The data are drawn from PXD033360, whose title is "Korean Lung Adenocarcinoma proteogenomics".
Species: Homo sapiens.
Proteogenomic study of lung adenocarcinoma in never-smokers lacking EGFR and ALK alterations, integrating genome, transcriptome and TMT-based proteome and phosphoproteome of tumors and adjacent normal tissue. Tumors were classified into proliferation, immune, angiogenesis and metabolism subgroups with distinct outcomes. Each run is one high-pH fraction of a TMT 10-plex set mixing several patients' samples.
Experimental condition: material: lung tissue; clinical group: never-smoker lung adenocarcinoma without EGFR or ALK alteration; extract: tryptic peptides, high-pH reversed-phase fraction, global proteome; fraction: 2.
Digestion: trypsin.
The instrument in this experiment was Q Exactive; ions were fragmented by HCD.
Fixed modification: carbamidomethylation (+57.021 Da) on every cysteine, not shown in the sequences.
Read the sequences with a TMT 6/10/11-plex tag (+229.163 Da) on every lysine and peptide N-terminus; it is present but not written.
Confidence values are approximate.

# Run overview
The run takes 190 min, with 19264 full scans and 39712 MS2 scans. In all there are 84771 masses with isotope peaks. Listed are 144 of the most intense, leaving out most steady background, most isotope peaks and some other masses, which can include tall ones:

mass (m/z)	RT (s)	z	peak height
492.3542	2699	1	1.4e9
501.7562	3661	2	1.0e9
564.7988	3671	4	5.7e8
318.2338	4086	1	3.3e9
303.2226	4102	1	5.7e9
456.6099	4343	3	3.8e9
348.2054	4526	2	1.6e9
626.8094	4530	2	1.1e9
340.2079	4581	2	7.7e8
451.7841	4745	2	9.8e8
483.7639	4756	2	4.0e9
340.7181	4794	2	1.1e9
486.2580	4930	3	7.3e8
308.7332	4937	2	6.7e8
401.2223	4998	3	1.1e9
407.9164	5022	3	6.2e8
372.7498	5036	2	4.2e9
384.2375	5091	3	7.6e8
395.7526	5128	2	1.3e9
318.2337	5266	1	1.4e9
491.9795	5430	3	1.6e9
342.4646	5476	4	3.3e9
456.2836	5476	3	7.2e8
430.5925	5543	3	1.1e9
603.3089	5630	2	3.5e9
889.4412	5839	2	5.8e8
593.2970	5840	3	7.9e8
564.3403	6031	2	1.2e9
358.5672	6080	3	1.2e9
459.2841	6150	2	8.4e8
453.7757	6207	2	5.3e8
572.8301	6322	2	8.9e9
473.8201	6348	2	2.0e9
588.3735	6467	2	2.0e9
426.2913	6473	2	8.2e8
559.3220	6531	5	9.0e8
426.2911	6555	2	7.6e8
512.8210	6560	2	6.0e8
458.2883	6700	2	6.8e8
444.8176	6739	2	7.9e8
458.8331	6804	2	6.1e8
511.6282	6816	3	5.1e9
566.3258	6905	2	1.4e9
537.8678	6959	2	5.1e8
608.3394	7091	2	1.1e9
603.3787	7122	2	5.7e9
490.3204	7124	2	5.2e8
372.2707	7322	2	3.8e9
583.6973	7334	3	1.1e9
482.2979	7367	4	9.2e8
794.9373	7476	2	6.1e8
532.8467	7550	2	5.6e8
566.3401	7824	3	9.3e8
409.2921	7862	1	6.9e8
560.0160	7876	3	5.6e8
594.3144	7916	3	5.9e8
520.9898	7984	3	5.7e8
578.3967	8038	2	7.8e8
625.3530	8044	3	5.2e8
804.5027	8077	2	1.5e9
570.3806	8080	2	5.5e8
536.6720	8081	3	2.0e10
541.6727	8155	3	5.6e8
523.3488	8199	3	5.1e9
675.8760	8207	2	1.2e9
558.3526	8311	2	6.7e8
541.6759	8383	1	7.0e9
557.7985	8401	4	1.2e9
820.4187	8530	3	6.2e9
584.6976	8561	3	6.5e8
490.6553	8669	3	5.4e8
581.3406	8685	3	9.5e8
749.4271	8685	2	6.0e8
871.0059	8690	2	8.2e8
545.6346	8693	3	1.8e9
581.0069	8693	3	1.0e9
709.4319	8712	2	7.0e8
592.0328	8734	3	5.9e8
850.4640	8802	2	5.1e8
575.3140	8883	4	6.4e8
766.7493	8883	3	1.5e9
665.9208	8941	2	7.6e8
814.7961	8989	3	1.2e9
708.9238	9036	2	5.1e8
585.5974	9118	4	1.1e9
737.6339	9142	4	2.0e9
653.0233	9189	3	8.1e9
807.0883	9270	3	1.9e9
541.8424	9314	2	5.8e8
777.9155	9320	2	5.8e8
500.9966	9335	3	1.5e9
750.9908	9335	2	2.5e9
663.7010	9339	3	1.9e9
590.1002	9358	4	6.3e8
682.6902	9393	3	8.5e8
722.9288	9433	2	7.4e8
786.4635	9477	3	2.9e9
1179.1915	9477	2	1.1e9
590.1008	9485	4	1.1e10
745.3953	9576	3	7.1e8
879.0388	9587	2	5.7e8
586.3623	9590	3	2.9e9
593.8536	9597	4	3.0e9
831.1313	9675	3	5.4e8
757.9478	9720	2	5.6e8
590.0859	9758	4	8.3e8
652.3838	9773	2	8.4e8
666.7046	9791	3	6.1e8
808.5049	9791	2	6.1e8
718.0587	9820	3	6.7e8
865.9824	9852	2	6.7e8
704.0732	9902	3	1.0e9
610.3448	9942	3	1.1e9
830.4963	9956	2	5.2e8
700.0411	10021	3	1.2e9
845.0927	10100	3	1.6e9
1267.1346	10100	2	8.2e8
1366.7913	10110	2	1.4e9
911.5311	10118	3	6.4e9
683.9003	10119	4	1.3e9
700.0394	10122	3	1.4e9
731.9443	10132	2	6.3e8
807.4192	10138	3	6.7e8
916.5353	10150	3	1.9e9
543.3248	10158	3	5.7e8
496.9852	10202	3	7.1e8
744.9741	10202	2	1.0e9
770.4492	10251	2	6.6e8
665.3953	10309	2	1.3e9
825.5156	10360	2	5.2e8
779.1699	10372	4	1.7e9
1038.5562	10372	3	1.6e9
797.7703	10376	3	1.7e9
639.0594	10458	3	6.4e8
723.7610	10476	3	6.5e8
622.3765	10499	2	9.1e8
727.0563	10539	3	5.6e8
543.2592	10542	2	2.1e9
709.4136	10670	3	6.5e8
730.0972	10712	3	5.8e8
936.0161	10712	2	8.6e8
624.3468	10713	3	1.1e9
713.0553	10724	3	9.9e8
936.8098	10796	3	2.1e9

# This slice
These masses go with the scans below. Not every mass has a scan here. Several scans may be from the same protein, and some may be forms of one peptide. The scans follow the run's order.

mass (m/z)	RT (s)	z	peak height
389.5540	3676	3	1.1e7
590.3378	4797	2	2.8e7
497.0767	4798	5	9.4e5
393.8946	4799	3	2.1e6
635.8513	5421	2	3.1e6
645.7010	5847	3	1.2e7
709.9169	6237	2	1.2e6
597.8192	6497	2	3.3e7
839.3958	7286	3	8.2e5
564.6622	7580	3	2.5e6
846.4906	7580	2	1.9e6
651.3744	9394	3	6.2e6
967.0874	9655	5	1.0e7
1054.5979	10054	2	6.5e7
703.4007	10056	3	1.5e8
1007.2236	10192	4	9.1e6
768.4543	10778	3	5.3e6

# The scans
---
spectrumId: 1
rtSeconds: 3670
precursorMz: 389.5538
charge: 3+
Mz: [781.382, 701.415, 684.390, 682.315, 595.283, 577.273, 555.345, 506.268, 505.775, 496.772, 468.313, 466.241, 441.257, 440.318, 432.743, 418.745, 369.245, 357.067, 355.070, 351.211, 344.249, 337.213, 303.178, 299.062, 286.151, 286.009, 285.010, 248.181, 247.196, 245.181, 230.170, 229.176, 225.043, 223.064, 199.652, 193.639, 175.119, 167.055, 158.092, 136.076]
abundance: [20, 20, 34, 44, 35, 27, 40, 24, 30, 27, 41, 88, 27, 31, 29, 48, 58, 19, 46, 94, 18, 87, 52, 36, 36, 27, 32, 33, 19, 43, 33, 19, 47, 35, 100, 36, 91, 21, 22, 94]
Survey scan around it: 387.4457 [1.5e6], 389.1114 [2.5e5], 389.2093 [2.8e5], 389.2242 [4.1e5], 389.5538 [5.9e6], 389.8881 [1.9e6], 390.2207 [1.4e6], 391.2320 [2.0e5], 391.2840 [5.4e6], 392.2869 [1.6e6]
ID: RVSEYQR
Assignment confidence: 0.99
From: Ribonucleoside-diphosphate reductase subunit M2 B (RRM2B, Q7LG56)
Ions assigned:
136.076 → imm Y
158.092 → y1-NH3
175.119 → y1
193.639 → b1^2
230.170 → cleaved tag
286.151 → y2-NH3
303.178 → y2
351.211 → b4^2
432.743 → b5^2
466.241 → y3
468.313 → b2-NH3
496.772 → b6^2
555.345 → b3-NH3
577.273 → y4-H2O
595.283 → y4
682.315 → y5
684.390 → b4-NH3
701.415 → b4
781.382 → y6

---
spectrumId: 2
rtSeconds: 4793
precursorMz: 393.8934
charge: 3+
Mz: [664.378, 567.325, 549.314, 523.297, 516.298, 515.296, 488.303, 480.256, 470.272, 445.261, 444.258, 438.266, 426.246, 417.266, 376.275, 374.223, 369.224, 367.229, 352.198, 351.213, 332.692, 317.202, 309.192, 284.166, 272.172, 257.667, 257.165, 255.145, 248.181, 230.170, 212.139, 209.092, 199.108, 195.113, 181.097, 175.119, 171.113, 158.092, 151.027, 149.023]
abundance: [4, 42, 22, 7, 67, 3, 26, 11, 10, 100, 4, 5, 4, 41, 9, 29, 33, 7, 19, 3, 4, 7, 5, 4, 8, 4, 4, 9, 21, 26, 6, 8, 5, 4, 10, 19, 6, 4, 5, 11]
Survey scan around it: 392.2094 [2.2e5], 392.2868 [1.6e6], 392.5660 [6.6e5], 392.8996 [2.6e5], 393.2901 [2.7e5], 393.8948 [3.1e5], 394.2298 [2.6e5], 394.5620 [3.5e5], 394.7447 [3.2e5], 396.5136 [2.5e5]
ID: SGAAPPTPPR
Assignment confidence: 0.99
From: Latent-transforming growth factor beta-binding protein 2 (LTBP2, Q14767)
Ions assigned:
158.092 → y1-NH3
171.113 → internal PT-CO
175.119 → y1
181.097 → internal PT-H2O
195.113 → internal PP
199.108 → internal PT
230.170 → cleaved tag
255.145 → y2-NH3
272.172 → y2
284.166 → y5^2
317.202 → b1
332.692 → y6^2
351.213 → y3-H2O
352.198 → y3-NH3
369.224 → y3
374.223 → b2
417.266 → a3
445.261 → b3
470.272 → y4
488.303 → a4
516.298 → b4
549.314 → y5-H2O
567.325 → y5
664.378 → y6

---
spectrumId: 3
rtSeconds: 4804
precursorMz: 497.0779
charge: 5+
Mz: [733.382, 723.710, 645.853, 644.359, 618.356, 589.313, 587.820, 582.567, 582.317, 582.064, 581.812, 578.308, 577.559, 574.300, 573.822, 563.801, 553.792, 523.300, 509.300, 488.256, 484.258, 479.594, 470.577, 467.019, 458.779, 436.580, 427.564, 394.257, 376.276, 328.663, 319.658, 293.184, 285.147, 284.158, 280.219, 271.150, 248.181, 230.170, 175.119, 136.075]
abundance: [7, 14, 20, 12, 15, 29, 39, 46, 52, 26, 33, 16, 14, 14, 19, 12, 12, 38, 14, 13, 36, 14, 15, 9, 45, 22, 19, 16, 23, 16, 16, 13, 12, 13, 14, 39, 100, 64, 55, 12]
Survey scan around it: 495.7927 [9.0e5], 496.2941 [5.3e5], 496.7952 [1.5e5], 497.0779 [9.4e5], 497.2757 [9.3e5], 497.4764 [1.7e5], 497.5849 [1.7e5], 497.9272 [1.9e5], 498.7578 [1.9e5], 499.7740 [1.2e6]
ID: KAEEEELARPPREQGQR
Assignment confidence: 0.99
From: Latent-transforming growth factor beta-binding protein 2 (LTBP2, Q14767)
Ions assigned:
175.119 → y1
230.170 → cleaved tag
394.257 → b3^2
436.580 → y11^3
458.779 → b4^2
479.594 → y12^3
484.258 → y8^2
488.256 → y4
523.300 → b5^2
553.792 → y9-NH3^2
587.820 → b6^2
589.313 → y10-NH3^2
644.359 → b7^2
645.853 → y11-NH3^2

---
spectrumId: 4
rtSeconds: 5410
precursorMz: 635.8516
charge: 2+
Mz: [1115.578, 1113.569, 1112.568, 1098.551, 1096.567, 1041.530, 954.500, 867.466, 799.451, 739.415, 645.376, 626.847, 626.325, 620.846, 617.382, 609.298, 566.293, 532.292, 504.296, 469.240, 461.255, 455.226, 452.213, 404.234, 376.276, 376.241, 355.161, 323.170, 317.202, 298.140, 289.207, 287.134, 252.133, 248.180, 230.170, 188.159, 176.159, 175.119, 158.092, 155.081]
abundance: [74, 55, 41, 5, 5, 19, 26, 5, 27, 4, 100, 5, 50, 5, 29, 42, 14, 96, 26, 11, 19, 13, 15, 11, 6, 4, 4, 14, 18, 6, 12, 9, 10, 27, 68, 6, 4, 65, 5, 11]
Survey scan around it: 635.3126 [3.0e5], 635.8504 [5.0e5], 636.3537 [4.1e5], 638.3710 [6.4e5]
ID: SSGALPGPAER
Assignment confidence: 0.99
From: Latent-transforming growth factor beta-binding protein 2 (LTBP2, Q14767)
Ions assigned:
155.081 → internal PG
158.092 → y1-NH3
175.119 → y1
230.170 → cleaved tag
252.133 → internal PGP
287.134 → y2-NH3
289.207 → a1
298.140 → internal PAE
317.202 → b1
323.170 → internal PGPA
355.161 → internal GPAE
376.241 → a2
404.234 → b2
452.213 → internal PGPAE
455.226 → y4-NH3
461.255 → b3
469.240 → y10-NH3^2
504.296 → a4
532.292 → b4
609.298 → y6-NH3
617.382 → a5
626.325 → y6
626.847 → p-H2O^2
645.376 → b5
739.415 → y7
799.451 → b7
867.466 → y9
954.500 → y10

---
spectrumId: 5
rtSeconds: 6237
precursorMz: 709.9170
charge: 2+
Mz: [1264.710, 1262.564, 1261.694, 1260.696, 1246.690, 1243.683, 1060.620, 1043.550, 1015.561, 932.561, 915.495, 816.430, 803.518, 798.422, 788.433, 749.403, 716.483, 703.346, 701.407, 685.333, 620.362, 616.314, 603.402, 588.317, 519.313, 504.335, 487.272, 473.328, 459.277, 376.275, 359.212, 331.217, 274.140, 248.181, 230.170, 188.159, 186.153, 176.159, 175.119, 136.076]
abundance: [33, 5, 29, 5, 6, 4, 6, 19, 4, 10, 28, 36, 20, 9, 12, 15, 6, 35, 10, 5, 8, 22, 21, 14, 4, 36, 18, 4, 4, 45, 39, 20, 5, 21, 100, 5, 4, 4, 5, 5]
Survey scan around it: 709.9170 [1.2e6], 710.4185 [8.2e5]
ID: EQESLVQK
Assignment confidence: 0.99
From: ATP-dependent RNA helicase DDX51 (DDX51, Q8N8A6)
Ions assigned:
230.170 → cleaved tag
331.217 → a1
359.212 → b1
376.275 → y1
459.277 → a2
487.272 → b2
504.335 → y2
588.317 → a3
603.402 → y3
616.314 → b3
685.333 → b4-H2O
701.407 → p-NH3^2
703.346 → b4
716.483 → y4
788.433 → a5
798.422 → b5-H2O
803.518 → y5
816.430 → b5
915.495 → b6
932.561 → y6
1015.561 → a7
1043.550 → b7
1060.620 → y7

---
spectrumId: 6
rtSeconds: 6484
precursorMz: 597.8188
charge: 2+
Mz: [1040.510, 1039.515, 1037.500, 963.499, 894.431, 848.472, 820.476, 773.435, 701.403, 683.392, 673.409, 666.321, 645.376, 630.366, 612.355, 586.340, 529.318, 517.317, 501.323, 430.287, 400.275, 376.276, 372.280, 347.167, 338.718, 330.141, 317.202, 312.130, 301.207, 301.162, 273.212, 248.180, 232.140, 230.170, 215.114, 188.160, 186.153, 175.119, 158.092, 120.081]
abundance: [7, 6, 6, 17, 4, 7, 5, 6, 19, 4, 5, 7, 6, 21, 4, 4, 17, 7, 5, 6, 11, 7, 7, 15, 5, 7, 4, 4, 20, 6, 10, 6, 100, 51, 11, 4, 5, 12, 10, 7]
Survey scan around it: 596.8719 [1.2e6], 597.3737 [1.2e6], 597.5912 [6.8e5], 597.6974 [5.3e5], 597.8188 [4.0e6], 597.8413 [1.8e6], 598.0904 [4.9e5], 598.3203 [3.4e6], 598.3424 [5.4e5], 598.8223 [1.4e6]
ID: AVETAFN(+0.98)GR
Assignment confidence: 0.99
From: EMILIN-1 (EMILIN1, Q9Y6C2)
Ions assigned:
120.081 → imm F
158.092 → y1-NH3
175.119 → y1
215.114 → y2-NH3
230.170 → cleaved tag
232.140 → y2
273.212 → a1
301.207 → b1
330.141 → y3-NH3
347.167 → y3
372.280 → a2
400.275 → b2
501.323 → a3
529.318 → b3
612.355 → b4-H2O
630.366 → b4
666.321 → y6
673.409 → a5
683.392 → b5-H2O
701.403 → b5
820.476 → a6
848.472 → b6
894.431 → y8
963.499 → b7

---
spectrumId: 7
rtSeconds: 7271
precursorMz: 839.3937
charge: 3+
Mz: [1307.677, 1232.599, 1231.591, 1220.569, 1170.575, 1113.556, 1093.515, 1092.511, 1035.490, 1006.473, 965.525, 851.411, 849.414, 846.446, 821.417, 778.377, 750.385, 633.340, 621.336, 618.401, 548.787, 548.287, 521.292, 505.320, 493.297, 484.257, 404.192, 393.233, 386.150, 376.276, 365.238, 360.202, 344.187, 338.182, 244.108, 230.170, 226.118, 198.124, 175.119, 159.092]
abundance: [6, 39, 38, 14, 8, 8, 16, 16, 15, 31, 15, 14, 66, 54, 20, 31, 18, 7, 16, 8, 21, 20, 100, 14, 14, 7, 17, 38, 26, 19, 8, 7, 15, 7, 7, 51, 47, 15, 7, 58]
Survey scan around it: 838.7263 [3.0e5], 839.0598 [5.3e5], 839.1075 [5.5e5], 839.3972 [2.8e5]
ID: YQPCAWGQPQCPQSIM(+15.99)YR via the M+1 peak
Assignment confidence: 0.85
Runners-up: YQPCAWGQPQCP(+15.99)QSIMYR via the M+1 peak 0.05; YQPCAWGQP(+15.99)QCPQSIMYR via the M+1 peak 0.05
These differ only in where the modification sits.
From: EMILIN-1 (EMILIN1, Q9Y6C2)
Ions assigned (best match):
159.092 → imm W
175.119 → y1
230.170 → cleaved tag
338.182 → y2
365.238 → a1
386.150 → internal QPC
393.233 → b1
493.297 → a2
521.292 → b2
621.336 → y5-CH4SO
750.385 → a4
778.377 → b4
821.417 → a5
846.446 → y7-CH4SO
849.414 → b5
1006.473 → y8-CH4SO
1035.490 → b6
1092.511 → b7
1093.515 → b7 M+1
1220.569 → b8
1231.591 → y10-CH4SO
1232.599 → y10-CH4SO M+1

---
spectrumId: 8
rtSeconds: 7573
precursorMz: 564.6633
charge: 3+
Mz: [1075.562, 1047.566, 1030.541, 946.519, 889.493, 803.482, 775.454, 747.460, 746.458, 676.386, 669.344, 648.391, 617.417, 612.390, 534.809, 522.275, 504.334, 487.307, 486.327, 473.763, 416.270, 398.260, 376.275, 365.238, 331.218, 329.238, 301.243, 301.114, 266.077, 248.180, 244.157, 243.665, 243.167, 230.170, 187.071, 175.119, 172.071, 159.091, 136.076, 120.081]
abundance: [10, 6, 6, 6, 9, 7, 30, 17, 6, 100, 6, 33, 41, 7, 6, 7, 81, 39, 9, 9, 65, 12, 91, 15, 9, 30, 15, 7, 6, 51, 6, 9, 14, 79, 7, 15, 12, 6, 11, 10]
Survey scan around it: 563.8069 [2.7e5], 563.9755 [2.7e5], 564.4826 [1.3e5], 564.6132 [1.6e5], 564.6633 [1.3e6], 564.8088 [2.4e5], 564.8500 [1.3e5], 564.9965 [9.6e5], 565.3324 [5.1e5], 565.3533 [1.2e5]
ID: VSPYVNGEIQK
Assignment confidence: 0.99
From: Interferon-induced 35 kDa protein (IFI35, P80217)
Ions assigned:
136.076 → imm Y
172.071 → internal NG
187.071 → internal GE
230.170 → cleaved tag
244.157 → y2-NH3^2
301.114 → internal NGE
301.243 → a1
329.238 → b1
376.275 → y1
398.260 → b2-H2O
416.270 → b2
486.327 → y2-H2O
487.307 → y2-NH3
504.334 → y2
617.417 → y3
648.391 → a4
676.386 → b4
746.458 → y4
747.460 → a5
775.454 → b5
803.482 → y5
889.493 → b6
946.519 → b7
1047.566 → a8
1075.562 → b8

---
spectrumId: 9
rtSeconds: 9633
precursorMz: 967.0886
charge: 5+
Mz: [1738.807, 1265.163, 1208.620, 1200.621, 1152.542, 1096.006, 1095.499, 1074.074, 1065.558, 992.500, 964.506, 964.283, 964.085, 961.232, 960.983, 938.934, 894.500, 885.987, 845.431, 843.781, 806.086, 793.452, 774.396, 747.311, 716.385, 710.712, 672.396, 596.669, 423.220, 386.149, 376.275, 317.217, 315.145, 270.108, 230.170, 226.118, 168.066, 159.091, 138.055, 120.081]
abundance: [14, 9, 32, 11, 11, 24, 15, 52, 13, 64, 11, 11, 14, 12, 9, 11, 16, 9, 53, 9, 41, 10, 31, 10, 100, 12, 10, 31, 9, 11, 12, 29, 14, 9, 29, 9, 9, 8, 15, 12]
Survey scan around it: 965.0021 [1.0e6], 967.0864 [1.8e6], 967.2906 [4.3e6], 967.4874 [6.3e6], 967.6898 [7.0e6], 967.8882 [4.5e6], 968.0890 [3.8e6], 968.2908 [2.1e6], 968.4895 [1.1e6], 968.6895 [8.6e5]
ID: SNTGGQAFPQCVFDHWQILPGDPFDNSSRPSQVVAETRK
Assignment confidence: 0.90
From: Elongation factor 2 (EEF2, P13639)
Ions assigned:
120.081 → imm F
159.091 → imm W
226.118 → internal PQ
230.170 → cleaved tag
270.108 → internal PGD
315.145 → internal WQ
317.217 → y3^2
376.275 → y1
386.149 → internal PQC
596.669 → y14^3
672.396 → y10^2
716.385 → y17^3
747.311 → internal PQCVFD
774.396 → b6
806.086 → y20^3
843.781 → y21^3
845.431 → b7
885.987 → y14-NH3^2
894.500 → y14^2
964.506 → a8
992.500 → b8
1065.558 → y17-NH3^2
1074.074 → y17^2
1095.499 → b17^2
1096.006 → b17^2 M+1
1208.620 → y20^2
1265.163 → y21^2
1738.807 → b14

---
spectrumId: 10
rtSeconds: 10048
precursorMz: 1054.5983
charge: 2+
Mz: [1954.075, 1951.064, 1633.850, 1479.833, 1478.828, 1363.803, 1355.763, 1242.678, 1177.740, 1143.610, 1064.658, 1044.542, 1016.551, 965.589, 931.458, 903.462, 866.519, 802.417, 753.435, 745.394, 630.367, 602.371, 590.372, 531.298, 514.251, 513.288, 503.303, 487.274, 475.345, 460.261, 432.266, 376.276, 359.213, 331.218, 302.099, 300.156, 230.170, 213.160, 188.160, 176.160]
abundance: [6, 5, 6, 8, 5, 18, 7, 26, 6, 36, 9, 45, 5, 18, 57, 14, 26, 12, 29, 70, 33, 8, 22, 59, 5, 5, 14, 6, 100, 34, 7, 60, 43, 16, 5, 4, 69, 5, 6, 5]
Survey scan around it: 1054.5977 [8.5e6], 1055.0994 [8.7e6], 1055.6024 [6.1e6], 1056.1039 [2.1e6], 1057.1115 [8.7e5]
ID: ETAVDGELVVLYDVK
Assignment confidence: 0.99
From: Inter-alpha-trypsin inhibitor heavy chain H2 (ITIH2, P19823)
Ions assigned:
213.160 → internal LV
230.170 → cleaved tag
300.156 → internal GEL
302.099 → internal DGE
331.218 → a1
359.213 → b1
376.276 → y1
432.266 → a2
460.261 → b2
475.345 → y2
503.303 → a3
513.288 → b3-H2O
531.298 → b3
590.372 → y3
602.371 → a4
630.367 → b4
745.394 → b5
753.435 → y4
802.417 → b6
866.519 → y5
903.462 → a7
931.458 → b7
965.589 → y6
1016.551 → a8
1044.542 → b8
1064.658 → y7
1143.610 → b9
1177.740 → y8
1242.678 → b10
1355.763 → b11
1363.803 → y10
1478.828 → y11
1479.833 → y11 M+1
1633.850 → b13

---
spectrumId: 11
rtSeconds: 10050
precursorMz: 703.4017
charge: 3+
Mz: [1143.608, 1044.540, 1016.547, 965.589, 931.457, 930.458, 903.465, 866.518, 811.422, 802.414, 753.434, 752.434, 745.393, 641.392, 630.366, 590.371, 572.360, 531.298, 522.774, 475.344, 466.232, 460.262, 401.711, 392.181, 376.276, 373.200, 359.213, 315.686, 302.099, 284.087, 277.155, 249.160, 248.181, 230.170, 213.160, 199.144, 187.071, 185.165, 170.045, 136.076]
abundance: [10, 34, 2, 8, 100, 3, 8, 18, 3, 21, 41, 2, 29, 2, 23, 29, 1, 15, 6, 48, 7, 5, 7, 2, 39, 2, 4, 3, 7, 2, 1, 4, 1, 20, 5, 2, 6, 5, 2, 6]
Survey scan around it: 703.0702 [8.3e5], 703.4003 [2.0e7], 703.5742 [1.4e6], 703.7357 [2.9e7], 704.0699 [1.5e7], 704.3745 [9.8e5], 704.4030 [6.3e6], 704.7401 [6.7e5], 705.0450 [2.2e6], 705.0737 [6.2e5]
The same neutral mass as scan 10, in a different charge state and at about the same time. The peaks in common include that scan's b8, b9, y1, y2, y3, y4, y5 and y6.
ID: ETAVDGELVVLYDVK
Assignment confidence: 0.99
From: Inter-alpha-trypsin inhibitor heavy chain H2 (ITIH2, P19823)
Ions assigned:
136.076 → imm Y
185.165 → internal LV-CO
187.071 → internal GE
199.144 → internal VV
213.160 → internal LV
230.170 → cleaved tag
249.160 → internal LY-CO
277.155 → internal LY
284.087 → internal DGE-H2O
302.099 → internal DGE
359.213 → b1
376.276 → y1
392.181 → internal LYD
460.262 → b2
475.344 → y2
531.298 → b3
572.360 → y3-H2O
590.371 → y3
630.366 → b4
745.393 → b5
753.434 → y4
802.414 → b6
866.518 → y5
903.465 → a7
931.457 → b7
965.589 → y6
1016.547 → a8
1044.540 → b8
1143.608 → b9

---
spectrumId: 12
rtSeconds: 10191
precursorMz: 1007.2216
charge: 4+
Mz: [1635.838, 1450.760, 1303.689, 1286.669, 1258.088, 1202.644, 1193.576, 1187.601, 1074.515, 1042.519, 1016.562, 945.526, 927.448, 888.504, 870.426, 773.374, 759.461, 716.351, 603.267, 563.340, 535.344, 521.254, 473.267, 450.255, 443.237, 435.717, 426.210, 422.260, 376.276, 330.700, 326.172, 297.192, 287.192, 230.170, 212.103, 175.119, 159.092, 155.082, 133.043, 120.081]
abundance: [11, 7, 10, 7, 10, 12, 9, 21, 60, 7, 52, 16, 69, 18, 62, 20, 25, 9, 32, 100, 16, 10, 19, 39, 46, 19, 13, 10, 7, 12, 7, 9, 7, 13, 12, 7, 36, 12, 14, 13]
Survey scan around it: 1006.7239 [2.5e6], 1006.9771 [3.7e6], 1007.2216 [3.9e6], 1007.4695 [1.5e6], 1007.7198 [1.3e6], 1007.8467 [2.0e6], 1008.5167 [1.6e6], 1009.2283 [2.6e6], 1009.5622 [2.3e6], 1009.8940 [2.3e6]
ID: GYIPVEGAWTFGQTM(+15.99)YTDADECVIFGPGLCPNGR via the M+2 peak
Assignment confidence: 0.99
From: Latent-transforming growth factor beta-binding protein 2 (LTBP2, Q14767)
Ions assigned:
120.081 → imm F
133.043 → imm C(cam)
155.082 → internal GP
159.092 → imm W
175.119 → y1
212.103 → internal PN
230.170 → cleaved tag
287.192 → b1
326.172 → internal PVE
422.260 → a2
426.210 → y4-NH3
435.717 → y8^2
443.237 → y4
450.255 → b2
535.344 → a3
563.340 → b3
603.267 → y5
716.351 → y6
759.461 → b5
773.374 → y7
870.426 → y8
888.504 → b6
927.448 → y9
945.526 → b7
1016.562 → b8
1074.515 → y10
1187.601 → y11
1202.644 → b9
1286.669 → y12
1303.689 → b10
1450.760 → b11
1635.838 → b13

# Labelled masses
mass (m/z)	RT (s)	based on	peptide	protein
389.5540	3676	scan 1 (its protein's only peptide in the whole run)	RVSEYQR	RRM2B (rests on one peptide)
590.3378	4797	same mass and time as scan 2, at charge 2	SGAAPPTPPR	LTBP2
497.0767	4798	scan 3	KAEEEELARPPREQGQR	LTBP2
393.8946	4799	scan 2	SGAAPPTPPR	LTBP2
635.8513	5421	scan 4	SSGALPGPAER	LTBP2
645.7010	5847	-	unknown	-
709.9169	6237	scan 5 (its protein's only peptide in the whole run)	EQESLVQK	DDX51 (rests on one peptide)
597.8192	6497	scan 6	AVETAFN(+0.98)GR	EMILIN1
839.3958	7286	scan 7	YQPCAWGQPQCPQSIM(+15.99)YR via the M+1 peak (site uncertain)	EMILIN1
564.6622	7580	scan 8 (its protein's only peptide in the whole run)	VSPYVNGEIQK	IFI35 (rests on one peptide)
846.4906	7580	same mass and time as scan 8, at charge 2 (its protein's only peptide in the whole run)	VSPYVNGEIQK	IFI35 (rests on one peptide)
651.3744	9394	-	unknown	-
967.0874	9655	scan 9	SNTGGQAFPQCVFDHWQILPGDPFDNSSRPSQVVAETRK	EEF2
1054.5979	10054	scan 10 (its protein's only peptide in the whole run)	ETAVDGELVVLYDVK	ITIH2 (rests on one peptide)
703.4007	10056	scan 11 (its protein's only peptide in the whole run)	ETAVDGELVVLYDVK	ITIH2 (rests on one peptide)
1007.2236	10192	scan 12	GYIPVEGAWTFGQTM(+15.99)YTDADECVIFGPGLCPNGR via the M+2 peak	LTBP2
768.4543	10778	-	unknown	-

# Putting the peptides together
- Scans 2, 3, 4 and 12: 4 peptides of Latent-transforming growth factor beta-binding protein 2 (LTBP2, Q14767). These scans cover residues 151-160, 743-770 and 1468-1501 of its 1821 residues.
- Scans 6 and 7: 2 peptides of EMILIN-1 (EMILIN1, Q9Y6C2). These scans cover residues 82-99 and 213-221 of its 1016 residues.